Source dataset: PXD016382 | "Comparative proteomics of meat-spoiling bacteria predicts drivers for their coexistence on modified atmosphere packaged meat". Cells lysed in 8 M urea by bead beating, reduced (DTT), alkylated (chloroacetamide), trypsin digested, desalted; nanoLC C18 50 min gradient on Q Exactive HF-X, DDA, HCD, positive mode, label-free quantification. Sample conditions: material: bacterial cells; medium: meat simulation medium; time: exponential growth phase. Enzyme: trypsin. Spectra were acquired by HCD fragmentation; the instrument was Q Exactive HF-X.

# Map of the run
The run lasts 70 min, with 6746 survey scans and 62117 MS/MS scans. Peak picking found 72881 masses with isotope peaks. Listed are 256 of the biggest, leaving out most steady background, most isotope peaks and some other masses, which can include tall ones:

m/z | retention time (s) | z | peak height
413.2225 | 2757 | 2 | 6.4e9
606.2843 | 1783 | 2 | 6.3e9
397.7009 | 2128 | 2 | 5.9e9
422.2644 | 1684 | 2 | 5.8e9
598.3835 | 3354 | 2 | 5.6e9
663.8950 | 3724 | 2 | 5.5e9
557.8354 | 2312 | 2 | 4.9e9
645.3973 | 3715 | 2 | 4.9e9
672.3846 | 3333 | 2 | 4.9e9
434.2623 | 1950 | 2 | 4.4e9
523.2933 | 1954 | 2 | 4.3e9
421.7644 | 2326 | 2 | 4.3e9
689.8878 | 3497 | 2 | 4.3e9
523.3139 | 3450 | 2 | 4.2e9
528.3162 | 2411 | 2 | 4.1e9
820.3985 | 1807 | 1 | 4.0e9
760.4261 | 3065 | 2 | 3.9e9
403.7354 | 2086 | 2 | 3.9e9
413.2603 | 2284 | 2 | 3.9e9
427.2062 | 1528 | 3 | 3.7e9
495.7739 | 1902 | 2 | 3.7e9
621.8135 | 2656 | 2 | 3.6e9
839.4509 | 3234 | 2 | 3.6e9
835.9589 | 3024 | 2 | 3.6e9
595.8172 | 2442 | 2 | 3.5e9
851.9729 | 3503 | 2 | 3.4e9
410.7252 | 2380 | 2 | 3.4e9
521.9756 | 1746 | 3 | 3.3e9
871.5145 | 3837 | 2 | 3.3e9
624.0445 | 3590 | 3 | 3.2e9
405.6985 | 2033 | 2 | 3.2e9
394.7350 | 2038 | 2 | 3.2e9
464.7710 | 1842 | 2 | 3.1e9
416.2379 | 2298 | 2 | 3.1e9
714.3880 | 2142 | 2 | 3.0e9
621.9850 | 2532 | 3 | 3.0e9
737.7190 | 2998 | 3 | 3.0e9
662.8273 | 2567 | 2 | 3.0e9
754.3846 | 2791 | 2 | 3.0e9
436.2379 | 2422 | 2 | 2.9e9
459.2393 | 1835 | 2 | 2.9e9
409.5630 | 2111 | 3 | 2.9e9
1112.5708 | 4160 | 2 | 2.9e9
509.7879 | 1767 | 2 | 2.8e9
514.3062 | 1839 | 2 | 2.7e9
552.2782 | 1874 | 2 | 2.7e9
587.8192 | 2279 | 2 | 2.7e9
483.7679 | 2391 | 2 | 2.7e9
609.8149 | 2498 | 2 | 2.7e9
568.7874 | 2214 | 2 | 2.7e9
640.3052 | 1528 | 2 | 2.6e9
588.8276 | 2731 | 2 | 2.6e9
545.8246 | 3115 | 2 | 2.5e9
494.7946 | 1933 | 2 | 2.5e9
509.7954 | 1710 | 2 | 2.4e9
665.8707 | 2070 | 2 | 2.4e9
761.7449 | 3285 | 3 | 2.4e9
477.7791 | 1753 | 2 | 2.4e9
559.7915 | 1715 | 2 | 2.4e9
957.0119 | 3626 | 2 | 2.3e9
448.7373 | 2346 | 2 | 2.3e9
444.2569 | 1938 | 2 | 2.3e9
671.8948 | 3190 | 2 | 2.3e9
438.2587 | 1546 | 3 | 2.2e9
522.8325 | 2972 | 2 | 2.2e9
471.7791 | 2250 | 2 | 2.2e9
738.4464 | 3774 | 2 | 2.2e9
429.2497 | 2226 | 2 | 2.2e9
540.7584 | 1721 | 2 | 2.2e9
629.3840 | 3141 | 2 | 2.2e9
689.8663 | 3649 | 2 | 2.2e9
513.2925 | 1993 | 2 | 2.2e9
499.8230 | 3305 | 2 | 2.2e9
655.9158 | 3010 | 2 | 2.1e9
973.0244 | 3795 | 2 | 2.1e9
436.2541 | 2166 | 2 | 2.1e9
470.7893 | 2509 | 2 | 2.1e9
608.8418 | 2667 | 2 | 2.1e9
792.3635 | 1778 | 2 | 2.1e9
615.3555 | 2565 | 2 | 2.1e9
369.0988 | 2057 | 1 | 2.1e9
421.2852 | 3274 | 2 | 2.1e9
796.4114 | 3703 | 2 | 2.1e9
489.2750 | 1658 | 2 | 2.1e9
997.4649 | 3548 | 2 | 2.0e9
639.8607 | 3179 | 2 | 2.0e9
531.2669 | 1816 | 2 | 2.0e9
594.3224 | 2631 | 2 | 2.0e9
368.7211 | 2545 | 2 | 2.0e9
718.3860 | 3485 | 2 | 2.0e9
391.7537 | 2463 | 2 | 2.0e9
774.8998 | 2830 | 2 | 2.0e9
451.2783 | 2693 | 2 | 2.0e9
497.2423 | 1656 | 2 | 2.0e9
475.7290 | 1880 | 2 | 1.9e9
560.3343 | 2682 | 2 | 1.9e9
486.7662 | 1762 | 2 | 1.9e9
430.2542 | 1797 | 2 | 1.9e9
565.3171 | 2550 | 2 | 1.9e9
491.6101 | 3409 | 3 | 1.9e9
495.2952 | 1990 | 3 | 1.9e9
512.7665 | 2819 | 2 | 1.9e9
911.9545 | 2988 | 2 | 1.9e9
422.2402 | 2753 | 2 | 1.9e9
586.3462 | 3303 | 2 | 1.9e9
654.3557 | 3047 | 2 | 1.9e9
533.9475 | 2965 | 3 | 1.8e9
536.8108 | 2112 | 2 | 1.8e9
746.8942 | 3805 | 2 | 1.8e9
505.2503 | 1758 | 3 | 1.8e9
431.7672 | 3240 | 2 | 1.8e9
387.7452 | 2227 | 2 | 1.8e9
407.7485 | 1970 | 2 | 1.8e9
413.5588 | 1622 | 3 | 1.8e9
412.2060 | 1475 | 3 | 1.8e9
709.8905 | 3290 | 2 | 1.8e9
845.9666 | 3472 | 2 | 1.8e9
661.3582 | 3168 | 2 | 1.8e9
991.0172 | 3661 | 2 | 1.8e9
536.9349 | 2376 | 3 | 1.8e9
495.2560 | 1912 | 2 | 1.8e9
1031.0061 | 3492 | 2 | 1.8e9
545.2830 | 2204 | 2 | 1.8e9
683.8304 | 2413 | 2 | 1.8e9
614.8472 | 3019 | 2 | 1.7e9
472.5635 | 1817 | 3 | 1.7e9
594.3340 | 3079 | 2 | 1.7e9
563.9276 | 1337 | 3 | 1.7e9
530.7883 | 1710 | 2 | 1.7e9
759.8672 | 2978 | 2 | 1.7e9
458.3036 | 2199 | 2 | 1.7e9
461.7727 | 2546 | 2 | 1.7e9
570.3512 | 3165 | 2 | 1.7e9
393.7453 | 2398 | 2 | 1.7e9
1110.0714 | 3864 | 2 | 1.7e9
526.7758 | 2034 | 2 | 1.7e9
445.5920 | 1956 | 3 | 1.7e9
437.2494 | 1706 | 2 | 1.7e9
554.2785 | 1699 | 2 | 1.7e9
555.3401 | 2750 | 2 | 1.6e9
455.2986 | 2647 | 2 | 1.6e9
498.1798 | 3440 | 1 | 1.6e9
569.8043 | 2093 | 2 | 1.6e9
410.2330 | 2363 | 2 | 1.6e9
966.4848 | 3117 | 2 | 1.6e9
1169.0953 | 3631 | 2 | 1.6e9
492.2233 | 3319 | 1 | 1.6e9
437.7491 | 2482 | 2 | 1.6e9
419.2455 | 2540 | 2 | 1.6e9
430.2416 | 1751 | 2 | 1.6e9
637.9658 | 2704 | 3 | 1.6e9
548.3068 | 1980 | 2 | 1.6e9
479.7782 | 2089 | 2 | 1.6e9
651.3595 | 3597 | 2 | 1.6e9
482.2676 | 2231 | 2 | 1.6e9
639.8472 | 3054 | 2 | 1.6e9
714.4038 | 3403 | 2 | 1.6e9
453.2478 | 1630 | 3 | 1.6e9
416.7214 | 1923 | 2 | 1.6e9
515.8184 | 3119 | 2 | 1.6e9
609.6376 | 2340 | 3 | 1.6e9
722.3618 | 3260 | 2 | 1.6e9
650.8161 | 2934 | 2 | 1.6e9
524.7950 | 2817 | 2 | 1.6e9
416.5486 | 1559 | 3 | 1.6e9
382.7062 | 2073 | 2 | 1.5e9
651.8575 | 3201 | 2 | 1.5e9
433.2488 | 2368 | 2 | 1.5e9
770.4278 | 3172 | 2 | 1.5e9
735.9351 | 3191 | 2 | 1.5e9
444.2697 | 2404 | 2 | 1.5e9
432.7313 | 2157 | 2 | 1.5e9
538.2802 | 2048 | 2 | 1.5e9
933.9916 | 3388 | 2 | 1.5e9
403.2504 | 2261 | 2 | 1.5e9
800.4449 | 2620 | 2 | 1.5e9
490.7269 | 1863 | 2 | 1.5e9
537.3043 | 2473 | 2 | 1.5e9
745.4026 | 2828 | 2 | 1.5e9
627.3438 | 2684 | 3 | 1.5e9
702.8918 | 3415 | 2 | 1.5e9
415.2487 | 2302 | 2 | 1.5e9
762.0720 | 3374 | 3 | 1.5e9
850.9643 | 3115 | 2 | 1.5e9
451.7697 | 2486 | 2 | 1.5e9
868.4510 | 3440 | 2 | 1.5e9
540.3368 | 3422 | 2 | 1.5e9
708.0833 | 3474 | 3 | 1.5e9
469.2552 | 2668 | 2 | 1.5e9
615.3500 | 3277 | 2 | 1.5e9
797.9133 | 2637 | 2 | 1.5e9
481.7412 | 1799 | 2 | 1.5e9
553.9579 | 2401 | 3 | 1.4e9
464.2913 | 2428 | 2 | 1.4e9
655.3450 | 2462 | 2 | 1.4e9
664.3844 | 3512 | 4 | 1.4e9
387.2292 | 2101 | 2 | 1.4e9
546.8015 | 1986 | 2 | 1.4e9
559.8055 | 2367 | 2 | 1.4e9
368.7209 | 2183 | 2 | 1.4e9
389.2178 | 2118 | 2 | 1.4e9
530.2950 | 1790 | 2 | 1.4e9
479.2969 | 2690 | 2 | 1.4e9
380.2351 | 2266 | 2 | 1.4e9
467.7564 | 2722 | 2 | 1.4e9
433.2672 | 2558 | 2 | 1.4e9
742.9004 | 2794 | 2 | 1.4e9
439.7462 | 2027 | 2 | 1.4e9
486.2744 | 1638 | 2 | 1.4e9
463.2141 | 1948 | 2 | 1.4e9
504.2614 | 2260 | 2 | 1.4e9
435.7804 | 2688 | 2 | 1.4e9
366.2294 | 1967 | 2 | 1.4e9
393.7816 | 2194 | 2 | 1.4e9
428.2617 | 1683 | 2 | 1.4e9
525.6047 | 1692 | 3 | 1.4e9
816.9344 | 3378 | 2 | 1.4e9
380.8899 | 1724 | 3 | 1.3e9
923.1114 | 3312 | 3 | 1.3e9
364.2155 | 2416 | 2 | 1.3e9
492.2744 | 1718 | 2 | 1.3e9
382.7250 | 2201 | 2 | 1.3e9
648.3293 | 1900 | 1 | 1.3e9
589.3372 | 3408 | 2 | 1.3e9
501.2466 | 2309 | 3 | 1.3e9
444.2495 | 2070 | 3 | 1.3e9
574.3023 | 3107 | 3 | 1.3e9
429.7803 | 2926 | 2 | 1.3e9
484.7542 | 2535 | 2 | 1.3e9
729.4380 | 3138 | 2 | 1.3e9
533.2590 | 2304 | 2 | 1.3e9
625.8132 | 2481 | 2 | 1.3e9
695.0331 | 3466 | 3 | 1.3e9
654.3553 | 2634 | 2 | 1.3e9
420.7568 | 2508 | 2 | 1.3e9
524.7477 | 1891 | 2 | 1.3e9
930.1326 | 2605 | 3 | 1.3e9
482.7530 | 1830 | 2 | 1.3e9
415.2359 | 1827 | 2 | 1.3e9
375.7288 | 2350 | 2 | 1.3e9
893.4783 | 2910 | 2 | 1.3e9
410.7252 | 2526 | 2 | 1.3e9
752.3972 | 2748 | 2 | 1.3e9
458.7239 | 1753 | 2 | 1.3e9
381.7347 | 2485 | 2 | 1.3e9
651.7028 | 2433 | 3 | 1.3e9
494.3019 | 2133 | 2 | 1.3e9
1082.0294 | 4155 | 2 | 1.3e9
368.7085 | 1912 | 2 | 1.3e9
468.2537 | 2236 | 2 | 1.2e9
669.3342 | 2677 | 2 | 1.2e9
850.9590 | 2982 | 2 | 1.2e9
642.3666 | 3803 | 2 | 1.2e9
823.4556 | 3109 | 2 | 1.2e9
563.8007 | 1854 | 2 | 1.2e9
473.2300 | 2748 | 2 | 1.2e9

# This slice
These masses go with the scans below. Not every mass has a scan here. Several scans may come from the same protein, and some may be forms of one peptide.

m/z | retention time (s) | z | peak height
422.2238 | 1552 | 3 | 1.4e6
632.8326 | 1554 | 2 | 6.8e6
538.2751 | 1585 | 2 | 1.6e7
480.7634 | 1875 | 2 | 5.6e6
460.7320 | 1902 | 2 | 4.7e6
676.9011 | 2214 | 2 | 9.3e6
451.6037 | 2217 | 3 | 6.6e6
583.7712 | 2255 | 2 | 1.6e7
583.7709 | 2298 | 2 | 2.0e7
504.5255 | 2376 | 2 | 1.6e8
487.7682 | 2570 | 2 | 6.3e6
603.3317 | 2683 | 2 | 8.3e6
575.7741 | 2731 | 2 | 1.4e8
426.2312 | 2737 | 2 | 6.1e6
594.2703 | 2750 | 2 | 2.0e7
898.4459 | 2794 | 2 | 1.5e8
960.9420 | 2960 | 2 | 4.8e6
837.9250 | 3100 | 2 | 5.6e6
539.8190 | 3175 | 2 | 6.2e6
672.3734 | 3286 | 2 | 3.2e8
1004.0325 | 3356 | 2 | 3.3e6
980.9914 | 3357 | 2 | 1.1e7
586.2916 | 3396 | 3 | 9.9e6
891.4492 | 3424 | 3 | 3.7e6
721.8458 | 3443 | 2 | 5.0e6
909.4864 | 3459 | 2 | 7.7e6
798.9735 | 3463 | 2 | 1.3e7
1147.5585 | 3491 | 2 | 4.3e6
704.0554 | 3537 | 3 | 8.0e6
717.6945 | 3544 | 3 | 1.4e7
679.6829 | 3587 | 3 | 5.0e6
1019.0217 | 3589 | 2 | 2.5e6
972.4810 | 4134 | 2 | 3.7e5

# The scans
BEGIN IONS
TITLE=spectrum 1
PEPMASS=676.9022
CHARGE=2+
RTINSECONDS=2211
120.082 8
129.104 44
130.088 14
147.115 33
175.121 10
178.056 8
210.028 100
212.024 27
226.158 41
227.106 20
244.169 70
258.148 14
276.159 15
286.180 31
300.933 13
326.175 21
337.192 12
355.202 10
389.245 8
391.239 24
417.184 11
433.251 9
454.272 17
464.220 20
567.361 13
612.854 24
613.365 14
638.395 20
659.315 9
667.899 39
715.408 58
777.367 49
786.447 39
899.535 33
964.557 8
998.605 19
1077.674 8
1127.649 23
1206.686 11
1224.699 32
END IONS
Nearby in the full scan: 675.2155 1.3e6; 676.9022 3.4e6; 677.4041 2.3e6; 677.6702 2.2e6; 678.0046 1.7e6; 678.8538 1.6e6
Peptide: KPEVLAPAGTLEK
Assignment confidence: very strong
Close rivals: none in contention
From: U32 family peptidase (MX635_02365, A0AAW8RAI0)
Assigned peaks:
129.104 y1-H2O
130.088 y1-NH3
147.115 y1
226.158 b2
227.106 int(PE)
258.148 y2-H2O
276.159 y2
326.175 int(PEV)
337.192 b3-H2O
355.202 b3
389.245 y3
454.272 b4
567.361 b5
612.854 y12(2+)
638.395 b6
667.899 p-H2O(2+)
715.408 y7
786.447 y8
899.535 y9
964.557 b10
998.605 y10
1127.649 y11
1206.686 b12
1224.699 y12

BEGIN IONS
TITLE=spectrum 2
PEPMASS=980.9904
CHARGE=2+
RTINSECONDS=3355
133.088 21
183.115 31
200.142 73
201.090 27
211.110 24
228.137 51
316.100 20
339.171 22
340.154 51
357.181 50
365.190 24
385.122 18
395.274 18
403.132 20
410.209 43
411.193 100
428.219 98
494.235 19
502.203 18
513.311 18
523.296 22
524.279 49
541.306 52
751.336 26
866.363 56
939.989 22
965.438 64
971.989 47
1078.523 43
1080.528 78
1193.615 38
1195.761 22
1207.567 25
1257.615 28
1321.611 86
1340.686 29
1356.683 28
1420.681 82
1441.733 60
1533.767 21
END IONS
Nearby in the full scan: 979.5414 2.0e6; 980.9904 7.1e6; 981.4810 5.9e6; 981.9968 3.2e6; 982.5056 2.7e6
Peptide: QVEAIVNEIVDQEEM(ox)AK
Assignment confidence: very strong
Close rivals: none in contention
From: Ribosomal silencing factor RsfS (rsfS, A0A4R9CG35)
Assigned peaks:
200.142 a2
201.090 int(EA)
211.110 b2-NH3
228.137 b2
339.171 b3-H2O
340.154 b3-NH3
357.181 b3
365.190 y3
410.209 b4-H2O
411.193 b4-NH3
428.219 b4
494.235 y4
513.311 a5
523.296 b5-H2O
524.279 b5-NH3
541.306 b5
751.336 y6
866.363 y7
965.438 y8
971.989 p-H2O(2+)
1078.523 y9
1193.615 b11-NH3
1207.567 y10
1257.615 y11-CH4SO
1321.611 y11
1356.683 y12-CH4SO
1420.681 y12
1533.767 y13

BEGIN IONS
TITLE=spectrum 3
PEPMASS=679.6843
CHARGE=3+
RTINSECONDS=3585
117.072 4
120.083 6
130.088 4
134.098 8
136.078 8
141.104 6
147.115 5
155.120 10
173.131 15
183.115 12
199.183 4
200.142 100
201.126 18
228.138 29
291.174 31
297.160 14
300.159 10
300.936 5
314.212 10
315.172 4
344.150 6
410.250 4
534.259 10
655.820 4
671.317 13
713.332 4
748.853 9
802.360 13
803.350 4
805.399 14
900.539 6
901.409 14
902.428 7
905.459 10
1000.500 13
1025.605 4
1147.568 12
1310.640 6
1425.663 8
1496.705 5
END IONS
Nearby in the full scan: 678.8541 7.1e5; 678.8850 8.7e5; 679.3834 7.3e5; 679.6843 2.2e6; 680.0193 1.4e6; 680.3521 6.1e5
Peptide: NISILADYFVVMHGNSEK
Assignment confidence: very strong
Close rivals: none in contention
From: Ribosomal silencing factor RsfS (rsfS, A0A4R9CG35)
Assigned peaks:
120.083 Imm-F
130.088 y1-NH3
136.078 Imm-Y
147.115 y1
173.131 int(IS-CO)
183.115 int(IS-H2O)
200.142 a2
201.126 int(IS)
228.138 b2
297.160 b3-H2O
300.159 int(LAD)
314.212 int(ISI)
315.172 b3
410.250 b4-H2O
534.259 y5
655.820 y11(2+)
671.317 y6
713.332 y12(2+)
748.853 y13(2+)
802.360 y7
805.399 y14(2+)
905.459 y16(2+)
1000.500 y9
1147.568 y10
1310.640 y11
1425.663 y12
1496.705 y13

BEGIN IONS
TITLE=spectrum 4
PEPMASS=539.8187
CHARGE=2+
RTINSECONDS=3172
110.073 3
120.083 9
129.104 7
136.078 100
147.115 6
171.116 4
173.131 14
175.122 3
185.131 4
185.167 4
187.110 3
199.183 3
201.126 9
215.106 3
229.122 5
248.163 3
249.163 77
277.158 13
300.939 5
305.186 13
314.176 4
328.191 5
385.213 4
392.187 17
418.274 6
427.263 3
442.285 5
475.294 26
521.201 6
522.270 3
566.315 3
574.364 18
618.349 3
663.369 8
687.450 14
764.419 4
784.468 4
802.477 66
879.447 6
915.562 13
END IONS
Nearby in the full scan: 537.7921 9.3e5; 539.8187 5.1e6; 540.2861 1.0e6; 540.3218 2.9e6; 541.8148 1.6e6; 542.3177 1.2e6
Peptide: YLDLVGLGTK
Assignment confidence: very strong
Close rivals: none in contention
From: ABC transporter ATP-binding protein (MX635_06900, A0AAW8R8Y4)
Assigned peaks:
129.104 y1-H2O
136.078 Imm-Y
147.115 y1
171.116 int(GL)
201.126 int(LD-CO)
229.122 int(LD)
248.163 y2
249.163 a2
277.158 b2
305.186 y3
328.191 int(DLV)
385.213 int(DLVG)
392.187 b3
418.274 y4
475.294 y5
574.364 y6
687.450 y7
784.468 y8-H2O
802.477 y8
915.562 y9

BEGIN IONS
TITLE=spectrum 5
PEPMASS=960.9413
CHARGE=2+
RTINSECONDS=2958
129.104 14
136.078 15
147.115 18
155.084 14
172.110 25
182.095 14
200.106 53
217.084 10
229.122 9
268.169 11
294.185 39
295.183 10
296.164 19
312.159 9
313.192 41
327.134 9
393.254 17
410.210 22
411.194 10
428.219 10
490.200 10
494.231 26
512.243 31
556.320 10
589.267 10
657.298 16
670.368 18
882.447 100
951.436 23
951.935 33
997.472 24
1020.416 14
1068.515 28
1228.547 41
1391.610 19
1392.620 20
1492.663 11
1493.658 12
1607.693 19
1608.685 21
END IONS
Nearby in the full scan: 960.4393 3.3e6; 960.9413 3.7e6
Peptide: QAIDTYC(cam)ADPDNYVFK at M+1
Assignment confidence: very strong
Close rivals: none in contention
From: U32 family peptidase (MX635_02365, A0AAW8RAI0)
Assigned peaks:
129.104 y1-H2O
136.078 Imm-Y
147.115 y1
172.110 a2
182.095 b2-H2O
200.106 b2
217.084 int(DT)
229.122 int(ID)
294.185 y2
295.183 b3-H2O
296.164 b3-NH3
313.192 b3
327.134 int(PDN)
393.254 y3
410.210 b4-H2O
411.194 b4-NH3
428.219 b4
490.200 int(PDNY)
512.243 b5-NH3
556.320 y4
589.267 int(PDNYV)
670.368 y5
882.447 y7
951.436 p-H2O(2+)
951.935 p-NH3(2+)
997.472 y8
1020.416 b9-H2O
1068.515 y9
1228.547 y10
1391.610 y11
1392.620 y11 isotope
1492.663 y12
1493.658 y12 isotope
1607.693 y13
1608.685 b14-H2O

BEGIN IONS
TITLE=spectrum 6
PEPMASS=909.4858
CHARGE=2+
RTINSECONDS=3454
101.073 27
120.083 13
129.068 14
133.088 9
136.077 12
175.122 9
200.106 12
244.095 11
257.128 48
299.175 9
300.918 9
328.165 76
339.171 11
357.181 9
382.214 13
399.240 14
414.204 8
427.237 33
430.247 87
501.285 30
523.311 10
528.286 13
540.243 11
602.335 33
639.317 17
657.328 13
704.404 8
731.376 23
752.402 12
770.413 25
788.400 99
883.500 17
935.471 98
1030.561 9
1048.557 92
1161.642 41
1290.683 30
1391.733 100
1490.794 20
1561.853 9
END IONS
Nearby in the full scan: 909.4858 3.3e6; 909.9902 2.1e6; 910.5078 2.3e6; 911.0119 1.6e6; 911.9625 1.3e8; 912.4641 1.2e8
Peptide: GAQAVTEILFGETAPTGR
Assignment confidence: very strong
Close rivals: none in contention
From: beta-glucosidase (CKN69_05180, A0A7Z8D0C9)
Assigned peaks:
101.073 a2
120.083 Imm-F
129.068 b2
175.122 y1
200.106 int(AQ)
257.128 b3
299.175 int(QAV)
328.165 b4
399.240 a5
427.237 b5
430.247 y4
501.285 y5
528.286 b6
602.335 y6
639.317 b7-H2O
657.328 b7
731.376 y7
752.402 b8-H2O
770.413 b8
788.400 y8
883.500 b9
935.471 y9
1030.561 b10
1048.557 y10
1161.642 y11
1290.683 y12
1391.733 y13
1490.794 y14
1561.853 y15

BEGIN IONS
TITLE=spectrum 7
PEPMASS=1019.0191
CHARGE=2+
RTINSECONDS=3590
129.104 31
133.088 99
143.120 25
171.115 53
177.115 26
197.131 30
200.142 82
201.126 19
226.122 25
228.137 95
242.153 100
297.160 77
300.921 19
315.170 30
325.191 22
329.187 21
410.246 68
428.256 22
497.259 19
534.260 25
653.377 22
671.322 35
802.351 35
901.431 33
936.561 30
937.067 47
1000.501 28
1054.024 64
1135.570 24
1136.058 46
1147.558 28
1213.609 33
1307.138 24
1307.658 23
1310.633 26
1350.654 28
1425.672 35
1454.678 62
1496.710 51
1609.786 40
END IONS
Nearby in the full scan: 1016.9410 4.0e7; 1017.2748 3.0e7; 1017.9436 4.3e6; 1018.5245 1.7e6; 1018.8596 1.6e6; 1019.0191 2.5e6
Same neutral mass as scan 3, at another charge and at about the same time. Recurring here: that scan's y5, y6, y7, y9, y10, y11, y12 and y13.
Peptide: NISILADYFVVMHGNSEK
Assignment confidence: very strong
Close rivals: none in contention
From: Ribosomal silencing factor RsfS (rsfS, A0A4R9CG35)
Assigned peaks:
129.104 y1-H2O
200.142 a2
201.126 int(IS)
228.137 b2
297.160 b3-H2O
315.170 b3
410.246 b4-H2O
428.256 b4
534.260 y5
671.322 y6
802.351 y7
901.431 y8
1000.501 y9
1147.558 y10
1310.633 y11
1425.672 y12
1496.710 y13
1609.786 y14

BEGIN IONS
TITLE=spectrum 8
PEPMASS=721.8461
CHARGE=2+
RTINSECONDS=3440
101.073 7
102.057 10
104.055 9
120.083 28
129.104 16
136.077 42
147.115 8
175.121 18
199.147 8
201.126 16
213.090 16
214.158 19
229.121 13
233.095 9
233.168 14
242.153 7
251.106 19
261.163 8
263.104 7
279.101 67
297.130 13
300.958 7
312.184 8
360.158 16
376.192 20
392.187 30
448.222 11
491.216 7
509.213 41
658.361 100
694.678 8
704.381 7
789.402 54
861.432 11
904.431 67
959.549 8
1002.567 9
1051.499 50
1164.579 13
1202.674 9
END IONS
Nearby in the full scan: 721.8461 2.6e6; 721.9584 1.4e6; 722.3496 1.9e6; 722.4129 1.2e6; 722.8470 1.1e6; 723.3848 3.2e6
Peptide: YDLFDMPISGER
Assignment confidence: very strong
Close rivals: none in contention
From: U32 family peptidase (MX635_02365, A0AAW8RAI0)
Assigned peaks:
102.057 Imm-E
104.055 Imm-M
120.083 Imm-F
136.077 Imm-Y
175.121 y1
201.126 int(IS)
229.121 int(DL)
233.168 int(LF-CO)
251.106 a2
261.163 int(LF)
263.104 int(FD)
279.101 b2
376.192 int(DLF)
392.187 b3
448.222 y4
491.216 int(DLFD)
658.361 y6
789.402 y7
904.431 y8
1051.499 y9
1164.579 y10

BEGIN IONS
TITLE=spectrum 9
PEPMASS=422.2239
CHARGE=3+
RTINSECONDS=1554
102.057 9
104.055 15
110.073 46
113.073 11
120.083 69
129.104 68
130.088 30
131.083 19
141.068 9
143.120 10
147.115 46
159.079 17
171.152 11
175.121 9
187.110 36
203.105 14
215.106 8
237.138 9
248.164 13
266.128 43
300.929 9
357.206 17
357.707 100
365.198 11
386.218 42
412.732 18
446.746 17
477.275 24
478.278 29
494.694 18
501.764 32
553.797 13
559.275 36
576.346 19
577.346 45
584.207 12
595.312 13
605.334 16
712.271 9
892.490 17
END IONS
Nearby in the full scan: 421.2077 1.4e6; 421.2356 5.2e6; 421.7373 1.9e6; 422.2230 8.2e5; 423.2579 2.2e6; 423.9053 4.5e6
Peptide: GTDVSSLSENKK
Assignment confidence: strong
Close rivals: none in contention
From: ABC transporter ATP-binding protein (MX635_06900, A0AAW8R8Y4)
Assigned peaks:
102.057 Imm-E
129.104 y1-H2O
130.088 y1-NH3
131.083 a2
141.068 b2-H2O
147.115 y1
159.079 b2
446.746 y8(2+)
553.797 y10(2+)
595.312 y11-H2O(2+)
605.334 y5
892.490 y8

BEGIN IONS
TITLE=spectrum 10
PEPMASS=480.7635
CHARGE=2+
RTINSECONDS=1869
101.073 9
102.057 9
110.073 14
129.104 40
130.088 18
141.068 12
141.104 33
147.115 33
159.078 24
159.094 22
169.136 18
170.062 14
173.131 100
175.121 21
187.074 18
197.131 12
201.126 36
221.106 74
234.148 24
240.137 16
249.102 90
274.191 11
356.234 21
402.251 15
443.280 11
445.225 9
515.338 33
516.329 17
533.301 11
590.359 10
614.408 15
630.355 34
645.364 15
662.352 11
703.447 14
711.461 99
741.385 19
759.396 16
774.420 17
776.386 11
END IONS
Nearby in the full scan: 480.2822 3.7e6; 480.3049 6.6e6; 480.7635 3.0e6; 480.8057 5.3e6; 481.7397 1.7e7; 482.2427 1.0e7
Peptide: TVEPGDTLK at M+1
Assignment confidence: very strong
Close rivals: none in contention
From: Uncharacterized protein (CKN69_01025, A0A2R7ZZV5)
Assigned peaks:
102.057 Imm-E
129.104 y1-H2O
130.088 y1-NH3
147.115 y1
173.131 a2
201.126 b2
533.301 y5
630.355 y6
741.385 y7-H2O
759.396 y7

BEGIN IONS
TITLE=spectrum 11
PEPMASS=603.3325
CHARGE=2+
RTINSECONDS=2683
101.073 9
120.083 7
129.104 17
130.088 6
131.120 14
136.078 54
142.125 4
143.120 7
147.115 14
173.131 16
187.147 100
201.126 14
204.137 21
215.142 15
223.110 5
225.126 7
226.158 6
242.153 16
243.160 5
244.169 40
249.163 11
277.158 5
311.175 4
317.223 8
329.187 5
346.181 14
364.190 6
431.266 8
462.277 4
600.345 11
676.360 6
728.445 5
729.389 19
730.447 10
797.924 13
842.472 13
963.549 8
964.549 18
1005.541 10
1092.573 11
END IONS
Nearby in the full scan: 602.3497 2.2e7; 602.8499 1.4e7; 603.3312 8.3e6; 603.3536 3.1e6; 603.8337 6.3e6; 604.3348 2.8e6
Peptide: ISYLEGEGIPK
Assignment confidence: very strong
Close rivals: none in contention
From: Uncharacterized protein (CKN69_01025, A0A2R7ZZV5)
Assigned peaks:
129.104 y1-H2O
130.088 y1-NH3
136.078 Imm-Y
147.115 y1
173.131 a2
201.126 b2
226.158 y2-H2O
244.169 y2
249.163 int(YL-CO)
277.158 int(YL)
346.181 b3-H2O
364.190 b3
600.345 y6
729.389 y7
842.472 y8
1005.541 y9
1092.573 y10

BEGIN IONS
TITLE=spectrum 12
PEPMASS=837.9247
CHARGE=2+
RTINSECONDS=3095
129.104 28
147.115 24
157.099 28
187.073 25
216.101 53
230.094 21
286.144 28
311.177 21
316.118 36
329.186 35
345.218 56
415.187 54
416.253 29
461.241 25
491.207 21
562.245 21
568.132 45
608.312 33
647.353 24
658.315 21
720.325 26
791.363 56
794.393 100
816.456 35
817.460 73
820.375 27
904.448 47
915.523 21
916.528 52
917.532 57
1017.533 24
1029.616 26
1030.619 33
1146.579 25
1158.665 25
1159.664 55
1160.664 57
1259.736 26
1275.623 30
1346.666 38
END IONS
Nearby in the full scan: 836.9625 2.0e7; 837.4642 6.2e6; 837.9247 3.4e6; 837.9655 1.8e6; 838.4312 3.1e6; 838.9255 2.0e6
Peptide: NTLAEELIADEQSNK
Assignment confidence: very strong
Close rivals: none in contention
From: Uncharacterized protein (CKN69_01025, A0A2R7ZZV5)
Assigned peaks:
129.104 y1-H2O
147.115 y1
216.101 b2
311.177 b3-H2O
316.118 int(ADE)
329.186 b3
658.315 b6
720.325 y6
791.363 y7
904.448 y8
1017.533 y9
1146.579 y10
1275.623 y11
1346.666 y12

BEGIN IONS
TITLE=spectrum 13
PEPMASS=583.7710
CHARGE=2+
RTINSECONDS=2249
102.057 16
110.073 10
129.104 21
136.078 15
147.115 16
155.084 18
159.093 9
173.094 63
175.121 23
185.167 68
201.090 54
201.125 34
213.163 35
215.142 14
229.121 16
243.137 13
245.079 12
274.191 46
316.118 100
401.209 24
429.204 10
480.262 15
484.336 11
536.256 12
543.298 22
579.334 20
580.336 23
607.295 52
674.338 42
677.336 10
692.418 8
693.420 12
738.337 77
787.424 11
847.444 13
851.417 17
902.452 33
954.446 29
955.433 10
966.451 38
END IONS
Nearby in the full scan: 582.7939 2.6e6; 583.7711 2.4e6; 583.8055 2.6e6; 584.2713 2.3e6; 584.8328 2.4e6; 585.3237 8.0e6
Peptide: AEDIMAM(ox)DVR
Assignment confidence: very strong
Close rivals: none in contention
From: Ribosomal silencing factor RsfS (rsfS, A0A4R9CG35)
Assigned peaks:
102.057 Imm-E
173.094 a2
175.121 y1
201.090 b2
201.125 int(DI-CO)
229.121 int(DI)
245.079 int(ED)
274.191 y2
316.118 b3
401.209 a4
429.204 b4
536.256 y4
543.298 y5-CH4SO
607.295 y5
674.338 y6-CH4SO
738.337 y6
787.424 y7-CH4SO
851.417 y7
902.452 y8-CH4SO
966.451 y8

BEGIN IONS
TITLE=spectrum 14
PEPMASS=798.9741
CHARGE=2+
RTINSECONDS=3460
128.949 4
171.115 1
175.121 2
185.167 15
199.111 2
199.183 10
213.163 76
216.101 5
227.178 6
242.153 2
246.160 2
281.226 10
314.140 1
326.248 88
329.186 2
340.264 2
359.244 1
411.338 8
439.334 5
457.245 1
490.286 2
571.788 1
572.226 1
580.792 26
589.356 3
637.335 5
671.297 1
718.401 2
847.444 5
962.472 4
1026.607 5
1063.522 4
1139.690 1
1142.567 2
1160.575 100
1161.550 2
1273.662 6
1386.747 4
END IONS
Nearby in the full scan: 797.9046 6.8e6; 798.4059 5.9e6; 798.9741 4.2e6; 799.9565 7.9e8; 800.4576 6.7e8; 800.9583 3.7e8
Peptide: TNIQLPDAQLTLLR at M+1
Assignment confidence: moderate
Close rivals: none in contention
From: beta-glucosidase (CKN69_05180, A0A7Z8D0C9), if the peptide is right
Assigned peaks:
175.121 y1
216.101 b2
329.186 b3
457.245 b4
1026.607 y9
1139.690 y10

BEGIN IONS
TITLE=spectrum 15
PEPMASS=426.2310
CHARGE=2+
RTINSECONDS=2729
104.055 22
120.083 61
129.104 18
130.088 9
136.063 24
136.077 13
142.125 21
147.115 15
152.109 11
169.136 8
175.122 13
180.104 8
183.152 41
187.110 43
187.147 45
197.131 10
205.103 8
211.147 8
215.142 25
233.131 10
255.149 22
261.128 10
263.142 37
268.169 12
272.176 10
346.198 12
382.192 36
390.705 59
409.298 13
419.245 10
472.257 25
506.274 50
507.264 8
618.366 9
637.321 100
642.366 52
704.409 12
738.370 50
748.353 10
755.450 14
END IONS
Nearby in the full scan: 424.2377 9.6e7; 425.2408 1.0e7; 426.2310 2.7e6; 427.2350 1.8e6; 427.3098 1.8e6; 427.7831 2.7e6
Peptide: LTMSFPR
Assignment confidence: very strong
Close rivals: none in contention
From: beta-glucosidase (CKN69_05180, A0A7Z8D0C9)
Assigned peaks:
104.055 Imm-M
120.083 Imm-F
175.122 y1
187.147 a2
197.131 b2-H2O
215.142 b2
255.149 y2-NH3
272.176 y2
419.245 y3
506.274 y4
637.321 y5
738.370 y6

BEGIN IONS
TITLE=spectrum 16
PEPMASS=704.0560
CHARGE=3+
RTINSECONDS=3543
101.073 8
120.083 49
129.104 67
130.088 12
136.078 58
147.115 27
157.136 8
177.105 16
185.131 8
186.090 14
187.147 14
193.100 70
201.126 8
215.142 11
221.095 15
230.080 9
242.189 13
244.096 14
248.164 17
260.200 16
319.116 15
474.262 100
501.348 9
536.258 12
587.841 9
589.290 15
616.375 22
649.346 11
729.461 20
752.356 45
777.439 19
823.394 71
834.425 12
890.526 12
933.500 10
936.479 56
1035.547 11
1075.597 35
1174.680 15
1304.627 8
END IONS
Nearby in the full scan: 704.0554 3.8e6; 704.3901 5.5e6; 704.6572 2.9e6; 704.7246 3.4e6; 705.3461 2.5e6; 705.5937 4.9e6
Peptide: KIPAYGFIGQVLAYDPETK
Assignment confidence: very strong
Close rivals: none in contention
From: U32 family peptidase (MX635_02365, A0AAW8RAI0)
Assigned peaks:
101.073 Imm-Q
120.083 Imm-F
129.104 y1-H2O
130.088 y1-NH3
136.078 Imm-Y
147.115 y1
157.136 int(LA-CO)
185.131 int(LA)
186.090 int(GQ)
193.100 int(YG-CO)
221.095 int(YG)
242.189 b2
248.164 y2
474.262 y4
536.258 int(PAYGF)
587.841 b11(2+)
589.290 y5
649.346 int(PAYGFI)
752.356 y6
777.439 b7
823.394 y7
890.526 b8
936.479 y8
1035.547 y9
1075.597 b10
1174.680 b11

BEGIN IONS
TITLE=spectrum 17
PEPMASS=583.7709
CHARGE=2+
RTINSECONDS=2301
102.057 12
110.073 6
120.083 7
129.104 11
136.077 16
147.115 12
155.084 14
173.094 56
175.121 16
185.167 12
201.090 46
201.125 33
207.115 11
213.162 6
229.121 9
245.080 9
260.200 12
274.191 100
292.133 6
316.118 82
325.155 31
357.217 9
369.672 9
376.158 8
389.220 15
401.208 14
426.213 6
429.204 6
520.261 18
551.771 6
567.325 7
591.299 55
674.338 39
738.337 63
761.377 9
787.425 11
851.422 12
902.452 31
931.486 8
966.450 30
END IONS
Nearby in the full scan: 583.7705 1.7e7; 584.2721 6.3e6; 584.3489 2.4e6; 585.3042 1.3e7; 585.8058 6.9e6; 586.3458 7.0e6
Same precursor as scan 13. A modification may sit on another residue here, which would move the fragments between the two sites. Shared peaks include scan 13's b2, b3, b4, y1, y2, y6, y7 and y8.
Peptide: AEDIM(ox)AMDVR
Assignment confidence: very strong
Close rivals: none in contention
From: Ribosomal silencing factor RsfS (rsfS, A0A4R9CG35)
Assigned peaks:
102.057 Imm-E
173.094 a2
175.121 y1
201.090 b2
201.125 int(DI-CO)
229.121 int(DI)
245.080 int(ED)
274.191 y2
316.118 b3
369.672 y6(2+)
376.158 int(DIM(ox))
389.220 y3
401.208 a4
426.213 y7(2+)
429.204 b4
520.261 y4
551.771 p-CH4SO(2+)
591.299 y5
674.338 y6-CH4SO
738.337 y6
787.425 y7-CH4SO
851.422 y7
902.452 y8-CH4SO
966.450 y8

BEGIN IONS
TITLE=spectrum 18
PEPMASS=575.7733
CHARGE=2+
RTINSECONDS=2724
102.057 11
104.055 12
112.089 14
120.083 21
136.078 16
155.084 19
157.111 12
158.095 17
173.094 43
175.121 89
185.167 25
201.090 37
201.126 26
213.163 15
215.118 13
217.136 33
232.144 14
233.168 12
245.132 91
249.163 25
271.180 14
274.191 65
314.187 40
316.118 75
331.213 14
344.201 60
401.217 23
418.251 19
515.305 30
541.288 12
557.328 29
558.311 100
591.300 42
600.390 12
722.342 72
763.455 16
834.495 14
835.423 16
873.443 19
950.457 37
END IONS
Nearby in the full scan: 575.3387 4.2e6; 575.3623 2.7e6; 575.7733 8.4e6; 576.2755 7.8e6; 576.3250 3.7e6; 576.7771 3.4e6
Against scan 17, the neutral mass is about 16.00 Da lighter. The peaks in common include that scan's b2, b3, y1, y2 and y5. Moved by the same mass: scan 17's y6 to 722.342, y7 to 835.423, y8 to 950.457.
Peptide: AEDIMAMDVR
Assignment confidence: very strong
Close rivals: none in contention
From: Ribosomal silencing factor RsfS (rsfS, A0A4R9CG35)
Assigned peaks:
102.057 Imm-E
104.055 Imm-M
112.089 Imm-R-NH3
157.111 y1-H2O
158.095 y1-NH3
173.094 a2
175.121 y1
201.090 b2
274.191 y2
316.118 b3
591.300 y5
722.342 y6
835.423 y7
950.457 y8

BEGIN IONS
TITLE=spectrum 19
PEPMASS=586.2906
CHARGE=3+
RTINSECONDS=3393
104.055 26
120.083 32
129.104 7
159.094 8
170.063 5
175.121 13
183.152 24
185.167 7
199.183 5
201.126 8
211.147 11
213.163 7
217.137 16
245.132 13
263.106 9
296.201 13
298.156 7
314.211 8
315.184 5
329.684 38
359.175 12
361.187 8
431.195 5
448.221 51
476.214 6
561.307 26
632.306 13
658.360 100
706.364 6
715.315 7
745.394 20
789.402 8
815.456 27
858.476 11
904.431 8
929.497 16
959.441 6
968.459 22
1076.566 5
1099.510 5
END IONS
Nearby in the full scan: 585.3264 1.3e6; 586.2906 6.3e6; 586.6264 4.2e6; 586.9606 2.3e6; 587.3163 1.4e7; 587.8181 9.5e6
Relative to scan 8, this peptide measures about 314.17 Da heavier. Recurring here: that scan's y1, y4, y6, y7 and y8. Shifted by that mass: that scan's b3 to 706.364 (b5 here).
Peptide: WKYDLFDMPISGER
Assignment confidence: very strong
Close rivals: none in contention
From: U32 family peptidase (MX635_02365, A0AAW8RAI0)
Assigned peaks:
104.055 Imm-M
120.083 Imm-F
159.094 Imm-W
175.121 y1
183.152 int(PI-CO)
201.126 int(IS)
211.147 int(PI)
263.106 int(FD)
298.156 b2-NH3
315.184 b2
329.684 y6(2+)
361.187 y3
431.195 y4-NH3
448.221 y4
561.307 y5
658.360 y6
706.364 b5
789.402 y7
904.431 y8
968.459 b7
1099.510 b8

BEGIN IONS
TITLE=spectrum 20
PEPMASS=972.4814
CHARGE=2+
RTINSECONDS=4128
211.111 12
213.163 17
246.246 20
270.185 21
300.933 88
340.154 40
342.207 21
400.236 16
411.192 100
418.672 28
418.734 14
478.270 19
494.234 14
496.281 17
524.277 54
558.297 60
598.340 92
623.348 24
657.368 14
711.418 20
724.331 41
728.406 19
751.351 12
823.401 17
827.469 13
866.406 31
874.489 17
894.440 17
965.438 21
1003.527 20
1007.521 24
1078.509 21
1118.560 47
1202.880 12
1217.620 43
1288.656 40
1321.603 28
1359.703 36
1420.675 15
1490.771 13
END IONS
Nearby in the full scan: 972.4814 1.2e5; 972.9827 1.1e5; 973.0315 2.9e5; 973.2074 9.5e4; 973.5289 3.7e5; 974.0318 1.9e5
Compared with scan 2, this peptide measures about 17.02 Da lighter. Shared peaks include that scan's y4, y8, y9, y11 and y12. Moved by the same mass: scan 2's b3 to 340.154, b4 to 411.192, b5 to 524.277.
Peptide: (pyro)-QVEAIVNEIVDQEEM(ox)AK
Assignment confidence: very strong
Close rivals: none in contention
From: Ribosomal silencing factor RsfS (rsfS, A0A4R9CG35)
Assigned peaks:
211.111 b2
340.154 b3
411.192 b4
494.234 y4
496.281 a5
524.277 b5
623.348 b6
965.438 y8
1078.509 y9
1321.603 y11
1420.675 y12
Likely co-fragmented peptide: VLELMAAVDEYIPTPQR (2+), giving b2 213.163, b3 342.207, y3 400.236, y5 598.340, b6 657.368, y6 711.418, b7 728.406, y7 874.489, y8 1003.527, y9 1118.560, y12 1359.703

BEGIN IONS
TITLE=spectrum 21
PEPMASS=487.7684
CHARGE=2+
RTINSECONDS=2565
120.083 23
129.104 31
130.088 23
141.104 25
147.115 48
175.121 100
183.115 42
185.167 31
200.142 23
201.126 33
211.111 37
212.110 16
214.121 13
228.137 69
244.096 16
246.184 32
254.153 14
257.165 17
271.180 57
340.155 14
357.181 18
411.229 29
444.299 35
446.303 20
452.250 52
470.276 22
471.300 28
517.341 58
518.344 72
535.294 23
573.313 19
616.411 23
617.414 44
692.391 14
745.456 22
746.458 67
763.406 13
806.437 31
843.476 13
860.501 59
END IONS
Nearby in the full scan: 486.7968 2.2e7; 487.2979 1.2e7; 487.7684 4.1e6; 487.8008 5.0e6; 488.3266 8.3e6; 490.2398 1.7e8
Peptide: APNAMMIVK
Assignment confidence: very strong
Close rivals: none in contention
From: U32 family peptidase (MX635_02365, A0AAW8RAI0)
Assigned peaks:
129.104 y1-H2O
130.088 y1-NH3
141.104 a2
147.115 y1
246.184 y2
452.250 y8(2+)
692.391 y6
806.437 y7

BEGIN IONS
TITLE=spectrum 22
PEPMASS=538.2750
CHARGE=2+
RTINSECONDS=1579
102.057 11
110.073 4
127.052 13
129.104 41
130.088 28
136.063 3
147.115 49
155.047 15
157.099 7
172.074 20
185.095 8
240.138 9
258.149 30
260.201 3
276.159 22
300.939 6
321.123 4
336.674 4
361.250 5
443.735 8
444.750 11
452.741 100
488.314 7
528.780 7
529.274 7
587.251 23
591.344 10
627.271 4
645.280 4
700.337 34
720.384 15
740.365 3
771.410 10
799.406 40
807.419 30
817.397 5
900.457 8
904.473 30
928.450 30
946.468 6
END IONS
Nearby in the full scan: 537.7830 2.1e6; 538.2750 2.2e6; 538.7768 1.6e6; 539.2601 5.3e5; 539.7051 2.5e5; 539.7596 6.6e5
Peptide: GNPSETETIK
Assignment confidence: very strong
Close rivals: none in contention
From: beta-glucosidase (CKN69_05180, A0A7Z8D0C9)
Assigned peaks:
102.057 Imm-E
129.104 y1-H2O
130.088 y1-NH3
147.115 y1
155.047 b2-NH3
157.099 int(PS-CO)
172.074 b2
185.095 int(PS)
260.201 y2
361.250 y3
443.735 y8-H2O(2+)
452.741 y8(2+)
529.274 p-H2O(2+)
591.344 y5
645.280 int(PSETET)
720.384 y6
807.419 y7
904.473 y8

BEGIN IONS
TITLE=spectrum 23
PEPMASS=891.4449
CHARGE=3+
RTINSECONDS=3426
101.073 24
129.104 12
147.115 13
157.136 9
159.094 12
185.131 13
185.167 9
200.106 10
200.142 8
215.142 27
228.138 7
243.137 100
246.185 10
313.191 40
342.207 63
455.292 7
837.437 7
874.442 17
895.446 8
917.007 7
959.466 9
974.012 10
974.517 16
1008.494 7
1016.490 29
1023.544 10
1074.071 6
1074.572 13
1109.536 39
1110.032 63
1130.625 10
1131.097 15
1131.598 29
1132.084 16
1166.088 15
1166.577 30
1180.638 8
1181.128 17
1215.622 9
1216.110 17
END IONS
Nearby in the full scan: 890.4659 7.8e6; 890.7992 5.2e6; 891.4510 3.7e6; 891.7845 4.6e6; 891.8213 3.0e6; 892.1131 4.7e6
Peptide: IEVLWNEDDEAIDRAPNAMMIVK
Assignment confidence: strong
Close rivals: none in contention
From: U32 family peptidase (MX635_02365, A0AAW8RAI0)
Assigned peaks:
129.104 y1-H2O
147.115 y1
157.136 int(AI-CO)
159.094 Imm-W
185.131 int(AI)
215.142 a2
243.137 b2
246.185 y2
342.207 b3
455.292 b4
837.437 y15(2+)
959.466 y17(2+)
974.517 y9
1016.490 y18(2+)
1109.536 y19(2+)
1110.032 y19(2+) isotope
1130.625 y10
1166.088 y20(2+)
1215.622 y21(2+)

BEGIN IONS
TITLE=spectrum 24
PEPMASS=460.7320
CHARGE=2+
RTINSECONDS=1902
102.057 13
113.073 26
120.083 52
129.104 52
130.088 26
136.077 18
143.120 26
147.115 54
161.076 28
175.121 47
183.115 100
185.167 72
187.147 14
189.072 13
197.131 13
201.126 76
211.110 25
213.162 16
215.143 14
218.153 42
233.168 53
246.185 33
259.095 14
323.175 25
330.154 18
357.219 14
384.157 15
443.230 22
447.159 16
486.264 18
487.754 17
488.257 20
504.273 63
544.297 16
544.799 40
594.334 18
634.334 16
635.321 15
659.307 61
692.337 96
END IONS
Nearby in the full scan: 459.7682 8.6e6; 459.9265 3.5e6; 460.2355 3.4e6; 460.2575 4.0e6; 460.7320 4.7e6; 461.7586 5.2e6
Peptide: EVGMEEVK
Assignment confidence: strong
Close rivals: none in contention
From: U32 family peptidase (MX635_02365, A0AAW8RAI0)
Assigned peaks:
102.057 a1
130.088 y1-NH3
147.115 y1
201.126 a2
211.110 b2-H2O
246.185 y2
357.219 y3-H2O
486.264 y4-H2O
504.273 y4
692.337 y6

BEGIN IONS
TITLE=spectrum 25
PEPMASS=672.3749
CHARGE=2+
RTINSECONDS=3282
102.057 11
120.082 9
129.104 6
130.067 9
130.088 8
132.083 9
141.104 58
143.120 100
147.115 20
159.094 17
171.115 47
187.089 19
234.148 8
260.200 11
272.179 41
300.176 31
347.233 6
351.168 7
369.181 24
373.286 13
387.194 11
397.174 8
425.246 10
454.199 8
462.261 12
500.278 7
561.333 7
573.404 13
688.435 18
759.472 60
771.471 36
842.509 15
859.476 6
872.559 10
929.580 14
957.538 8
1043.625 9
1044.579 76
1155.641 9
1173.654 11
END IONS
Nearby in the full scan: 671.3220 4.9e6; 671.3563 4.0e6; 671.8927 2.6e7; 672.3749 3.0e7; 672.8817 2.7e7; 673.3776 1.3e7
Peptide: LWSDAPLVDISK
Assignment confidence: very strong
Close rivals: none in contention
From: Ribosomal silencing factor RsfS (rsfS, A0A4R9CG35)
Assigned peaks:
129.104 y1-H2O
130.088 y1-NH3
147.115 y1
159.094 Imm-W
234.148 y2
272.179 a2
300.176 b2
347.233 y3
425.246 int(PLVD)
462.261 y4
561.333 y5
771.471 y7
842.509 y8
957.538 y9
1044.579 y10

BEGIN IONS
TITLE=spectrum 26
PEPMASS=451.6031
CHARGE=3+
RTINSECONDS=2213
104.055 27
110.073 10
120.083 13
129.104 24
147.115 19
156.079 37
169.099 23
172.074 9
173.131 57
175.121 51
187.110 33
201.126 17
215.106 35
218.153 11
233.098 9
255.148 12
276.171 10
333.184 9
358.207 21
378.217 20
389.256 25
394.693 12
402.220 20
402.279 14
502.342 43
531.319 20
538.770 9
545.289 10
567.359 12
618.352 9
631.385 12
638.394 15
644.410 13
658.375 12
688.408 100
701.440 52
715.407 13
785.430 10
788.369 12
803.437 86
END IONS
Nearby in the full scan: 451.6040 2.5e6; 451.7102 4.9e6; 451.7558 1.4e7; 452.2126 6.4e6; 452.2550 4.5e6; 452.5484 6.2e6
The same neutral mass as scan 1, at another charge and at about the same time. The peaks in common include that scan's b5, b6, y1 and y7.
Peptide: KPEVLAPAGTLEK
Assignment confidence: strong
Close rivals: none in contention
From: U32 family peptidase (MX635_02365, A0AAW8RAI0)
Assigned peaks:
129.104 y1-H2O
147.115 y1
169.099 b3-H2O(2+)
358.207 y7(2+)
567.359 b5
618.352 y6
638.394 b6
715.407 y7

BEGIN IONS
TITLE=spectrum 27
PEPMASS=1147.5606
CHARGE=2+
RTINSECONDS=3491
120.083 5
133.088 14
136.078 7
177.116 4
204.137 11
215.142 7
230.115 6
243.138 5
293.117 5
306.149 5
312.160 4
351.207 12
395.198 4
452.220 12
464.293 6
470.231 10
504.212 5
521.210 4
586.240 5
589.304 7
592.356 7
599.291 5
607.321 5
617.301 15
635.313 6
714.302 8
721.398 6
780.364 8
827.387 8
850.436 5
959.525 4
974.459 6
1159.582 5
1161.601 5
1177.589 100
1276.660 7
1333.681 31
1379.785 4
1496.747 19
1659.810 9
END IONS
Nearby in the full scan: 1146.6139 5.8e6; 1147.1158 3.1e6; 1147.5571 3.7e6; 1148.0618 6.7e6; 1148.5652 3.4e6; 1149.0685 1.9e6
Peptide: ELSTGFYYGVPTEEEQLFGK
Assignment confidence: very strong
Close rivals: none in contention
From: a variant or close relative of U32 family peptidase (MX635_02365, A0AAW8RAI0)
Assigned peaks:
120.083 Imm-F
136.078 Imm-Y
204.137 y2
215.142 a2
243.138 b2
306.149 int(TGF)
312.160 b3-H2O
351.207 y3
464.293 y4
470.231 b5-H2O
586.240 int(PTEEE)
589.304 y10(2+)
592.356 y5
607.321 a6
617.301 b6-H2O
635.313 b6
714.302 int(PTEEEQ)
721.398 y6
780.364 b7-H2O
850.436 y7
974.459 y17-NH3(2+)
1159.582 y10-H2O
1177.589 y10
1276.660 y11
1333.681 y12
1496.747 y13
1659.810 y14

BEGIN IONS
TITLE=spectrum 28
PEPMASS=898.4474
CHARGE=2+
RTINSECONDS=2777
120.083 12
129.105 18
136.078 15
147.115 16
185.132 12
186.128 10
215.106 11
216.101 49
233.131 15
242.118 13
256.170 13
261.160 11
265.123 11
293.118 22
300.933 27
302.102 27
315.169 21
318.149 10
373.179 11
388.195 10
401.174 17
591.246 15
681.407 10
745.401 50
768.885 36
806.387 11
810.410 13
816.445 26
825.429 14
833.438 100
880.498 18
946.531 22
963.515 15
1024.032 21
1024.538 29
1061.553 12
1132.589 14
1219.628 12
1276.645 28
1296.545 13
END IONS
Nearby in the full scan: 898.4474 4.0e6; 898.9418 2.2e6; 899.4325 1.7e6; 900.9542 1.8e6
Peptide: ASTPYGSADIPLNYNGR
Assignment confidence: strong
Close rivals: none in contention
From: Uncharacterized protein (CKN69_01025, A0A2R7ZZV5)
Assigned peaks:
136.078 Imm-Y
216.101 int(GSA)
242.118 b3-H2O
318.149 int(PYG)
591.246 int(PYGSAD)
768.885 y14(2+)
810.410 y15-H2O(2+)
833.438 y7
946.531 y8
1061.553 y9
1132.589 y10
1219.628 y11
1276.645 y12

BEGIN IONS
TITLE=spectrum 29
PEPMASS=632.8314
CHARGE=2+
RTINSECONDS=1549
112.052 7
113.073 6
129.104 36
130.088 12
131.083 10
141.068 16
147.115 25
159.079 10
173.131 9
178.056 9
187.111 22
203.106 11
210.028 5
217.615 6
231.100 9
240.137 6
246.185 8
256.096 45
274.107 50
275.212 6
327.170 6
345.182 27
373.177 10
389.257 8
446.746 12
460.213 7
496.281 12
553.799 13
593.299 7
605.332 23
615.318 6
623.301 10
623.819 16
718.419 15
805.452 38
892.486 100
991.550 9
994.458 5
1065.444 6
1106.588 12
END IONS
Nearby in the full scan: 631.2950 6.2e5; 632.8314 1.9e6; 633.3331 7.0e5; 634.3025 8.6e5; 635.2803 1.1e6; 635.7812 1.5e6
The same neutral mass as scan 9, in a different charge state and at about the same time. The peaks in common include that scan's b2, y1, y5, y8, y8(2+) and y10(2+).
Peptide: GTDVSSLSENKK
Assignment confidence: very strong
Close rivals: none in contention
From: ABC transporter ATP-binding protein (MX635_06900, A0AAW8R8Y4)
Assigned peaks:
129.104 y1-H2O
130.088 y1-NH3
131.083 a2
141.068 b2-H2O
147.115 y1
159.079 b2
187.111 int(VS)
256.096 b3-H2O
274.107 b3
275.212 y2
345.182 a4
373.177 b4
389.257 y3
446.746 y8(2+)
460.213 b5
496.281 y9(2+)
553.799 y10(2+)
605.332 y5
718.419 y6
805.452 y7
892.486 y8
991.550 y9
1106.588 y10

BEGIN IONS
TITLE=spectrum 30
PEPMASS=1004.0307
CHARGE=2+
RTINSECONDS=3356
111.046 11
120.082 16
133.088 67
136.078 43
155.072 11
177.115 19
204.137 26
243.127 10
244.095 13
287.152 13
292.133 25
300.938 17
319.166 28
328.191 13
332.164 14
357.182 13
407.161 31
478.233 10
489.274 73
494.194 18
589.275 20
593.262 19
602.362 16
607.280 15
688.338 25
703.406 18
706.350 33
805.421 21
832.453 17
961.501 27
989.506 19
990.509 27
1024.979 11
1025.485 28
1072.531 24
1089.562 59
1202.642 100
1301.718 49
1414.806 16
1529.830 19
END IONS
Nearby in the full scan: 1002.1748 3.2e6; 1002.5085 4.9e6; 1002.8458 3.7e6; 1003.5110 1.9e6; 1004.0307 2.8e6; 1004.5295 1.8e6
Peptide: VSYQDLVIQEETIGLDGK
Assignment confidence: very strong
Close rivals: none in contention
From: beta-glucosidase (CKN69_05180, A0A7Z8D0C9)
Assigned peaks:
136.078 Imm-Y
204.137 y2
244.095 int(QD)
292.133 int(YQ)
319.166 y3
328.191 int(DLV)
332.164 b3-H2O
357.182 int(QDL)
407.161 int(YQD)
478.233 b4
489.274 y5
494.194 int(SYQD)
593.262 b5
602.362 y6
688.338 b6-H2O
703.406 y7
706.350 b6
805.421 b7
832.453 y8
961.501 y9
1072.531 y10-NH3
1089.562 y10
1202.642 y11
1301.718 y12
1414.806 y13
1529.830 y14

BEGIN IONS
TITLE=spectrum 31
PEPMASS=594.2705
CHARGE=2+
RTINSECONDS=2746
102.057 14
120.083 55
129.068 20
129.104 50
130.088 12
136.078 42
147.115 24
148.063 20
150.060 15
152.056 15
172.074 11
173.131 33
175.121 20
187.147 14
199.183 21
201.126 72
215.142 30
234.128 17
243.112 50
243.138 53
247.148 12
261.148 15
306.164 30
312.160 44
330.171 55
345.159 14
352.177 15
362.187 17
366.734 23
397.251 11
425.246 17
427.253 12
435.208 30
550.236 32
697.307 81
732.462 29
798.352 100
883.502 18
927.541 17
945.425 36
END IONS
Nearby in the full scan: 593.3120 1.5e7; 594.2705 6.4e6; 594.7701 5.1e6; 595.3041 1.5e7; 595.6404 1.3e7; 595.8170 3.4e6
Peptide: AGNFTFDEMR
Assignment confidence: very strong
Close rivals: none in contention
From: U32 family peptidase (MX635_02365, A0AAW8RAI0)
Assigned peaks:
102.057 Imm-E
120.083 Imm-F
129.068 b2
175.121 y1
243.112 b3
306.164 y2
435.208 y3
550.236 y4
697.307 y5
798.352 y6
945.425 y7

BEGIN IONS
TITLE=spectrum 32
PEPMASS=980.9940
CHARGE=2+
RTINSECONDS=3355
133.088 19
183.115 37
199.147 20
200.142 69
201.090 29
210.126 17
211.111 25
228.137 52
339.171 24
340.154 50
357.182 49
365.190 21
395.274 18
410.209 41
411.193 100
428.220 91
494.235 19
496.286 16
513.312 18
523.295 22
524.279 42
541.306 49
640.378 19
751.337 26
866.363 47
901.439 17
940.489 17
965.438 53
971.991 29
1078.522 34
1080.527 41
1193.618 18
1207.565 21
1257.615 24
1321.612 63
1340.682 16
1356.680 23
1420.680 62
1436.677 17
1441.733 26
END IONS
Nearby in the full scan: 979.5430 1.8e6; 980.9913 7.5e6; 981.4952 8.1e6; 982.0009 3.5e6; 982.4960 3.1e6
Same precursor as scan 2 and at about the same time. Recurring here: scan 2's y4, y6, y7, y8, y9, y10, y11 and y12.
Peptide: QVEAIVNEIVDQEEM(ox)AK
Assignment confidence: very strong
Close rivals: none in contention
From: Ribosomal silencing factor RsfS (rsfS, A0A4R9CG35)
Assigned peaks:
200.142 a2
201.090 int(EA)
210.126 b2-H2O
211.111 b2-NH3
228.137 b2
339.171 b3-H2O
340.154 b3-NH3
357.182 b3
365.190 y3
410.209 b4-H2O
411.193 b4-NH3
428.220 b4
494.235 y4
513.312 a5
523.295 b5-H2O
524.279 b5-NH3
541.306 b5
640.378 b6
751.337 y6
866.363 y7
901.439 y8-CH4SO
965.438 y8
971.991 p-H2O(2+)
1078.522 y9
1193.618 b11-NH3
1207.565 y10
1257.615 y11-CH4SO
1321.612 y11
1356.680 y12-CH4SO
1420.680 y12

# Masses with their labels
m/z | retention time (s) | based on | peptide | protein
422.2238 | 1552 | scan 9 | GTDVSSLSENKK | ABC transporter ATP-binding protein (A0AAW8R8Y4)
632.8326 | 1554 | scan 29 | GTDVSSLSENKK | ABC transporter ATP-binding protein (A0AAW8R8Y4)
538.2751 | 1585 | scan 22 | GNPSETETIK | beta-glucosidase (A0A7Z8D0C9)
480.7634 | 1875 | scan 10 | TVEPGDTLK at M+1 | Uncharacterized protein (A0A2R7ZZV5)
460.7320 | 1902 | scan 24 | EVGMEEVK | U32 family peptidase (A0AAW8RAI0)
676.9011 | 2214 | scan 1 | KPEVLAPAGTLEK | U32 family peptidase (A0AAW8RAI0)
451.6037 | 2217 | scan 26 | KPEVLAPAGTLEK | U32 family peptidase (A0AAW8RAI0)
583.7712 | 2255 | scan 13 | AEDIMAM(ox)DVR | rsfS
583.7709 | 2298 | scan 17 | AEDIM(ox)AMDVR | rsfS
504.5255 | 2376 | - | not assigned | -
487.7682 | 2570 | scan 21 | APNAMMIVK | U32 family peptidase (A0AAW8RAI0)
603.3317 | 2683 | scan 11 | ISYLEGEGIPK | Uncharacterized protein (A0A2R7ZZV5)
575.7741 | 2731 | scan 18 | AEDIMAMDVR | rsfS
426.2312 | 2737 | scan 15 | LTMSFPR | beta-glucosidase (A0A7Z8D0C9)
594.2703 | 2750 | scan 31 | AGNFTFDEMR | U32 family peptidase (A0AAW8RAI0)
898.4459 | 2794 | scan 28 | ASTPYGSADIPLNYNGR | Uncharacterized protein (A0A2R7ZZV5)
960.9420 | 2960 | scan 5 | QAIDTYC(cam)ADPDNYVFK at M+1 | U32 family peptidase (A0AAW8RAI0)
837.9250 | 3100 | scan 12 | NTLAEELIADEQSNK | Uncharacterized protein (A0A2R7ZZV5)
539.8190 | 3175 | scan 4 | YLDLVGLGTK | ABC transporter ATP-binding protein (A0AAW8R8Y4)
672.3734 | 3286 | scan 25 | LWSDAPLVDISK | rsfS
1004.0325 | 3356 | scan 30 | VSYQDLVIQEETIGLDGK | beta-glucosidase (A0A7Z8D0C9)
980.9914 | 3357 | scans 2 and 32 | QVEAIVNEIVDQEEM(ox)AK | rsfS
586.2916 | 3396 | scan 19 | WKYDLFDMPISGER | U32 family peptidase (A0AAW8RAI0)
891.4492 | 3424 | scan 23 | IEVLWNEDDEAIDRAPNAMMIVK | U32 family peptidase (A0AAW8RAI0)
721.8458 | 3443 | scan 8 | YDLFDMPISGER | U32 family peptidase (A0AAW8RAI0)
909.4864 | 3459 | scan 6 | GAQAVTEILFGETAPTGR | beta-glucosidase (A0A7Z8D0C9)
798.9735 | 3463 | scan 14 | TNIQLPDAQLTLLR at M+1 (uncertain) | beta-glucosidase (A0A7Z8D0C9), if the peptide is right
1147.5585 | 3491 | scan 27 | ELSTGFYYGVPTEEEQLFGK | a variant or close relative of U32 family peptidase (A0AAW8RAI0)
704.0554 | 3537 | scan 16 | KIPAYGFIGQVLAYDPETK | U32 family peptidase (A0AAW8RAI0)
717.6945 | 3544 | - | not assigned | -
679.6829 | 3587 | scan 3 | NISILADYFVVMHGNSEK | rsfS
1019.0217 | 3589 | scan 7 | NISILADYFVVMHGNSEK | rsfS
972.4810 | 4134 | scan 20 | (pyro)-QVEAIVNEIVDQEEM(ox)AK | rsfS

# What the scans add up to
- Scans 1, 5, 8, 16, 19, 21, 23, 24, 26, 27 and 31: 10 peptides of U32 family peptidase (MX635_02365, A0AAW8RAI0) or of its close relatives.
- Scans 2, 3, 7, 13, 17, 18, 20, 25 and 32: 4 peptides of Ribosomal silencing factor RsfS (rsfS, A0A4R9CG35). These scans cover residues 31-75 and 115-126 of its 129 residues.
- Scans 4, 9 and 29: 2 peptides of ABC transporter ATP-binding protein (MX635_06900, A0AAW8R8Y4). These scans cover residues 76-87 and 136-145 of its 236 residues.
- Scans 6, 15, 22 and 30: 4 peptides of beta-glucosidase (CKN69_05180, A0A7Z8D0C9). These scans cover residues 407-416, 527-551 and 602-619 of its 717 residues. Scan 14 may belong here too.
- Scans 10, 11, 12 and 28: 4 peptides of Uncharacterized protein (CKN69_01025, A0A2R7ZZV5). These scans cover residues 61-75, 112-131 and 136-152 of its 177 residues.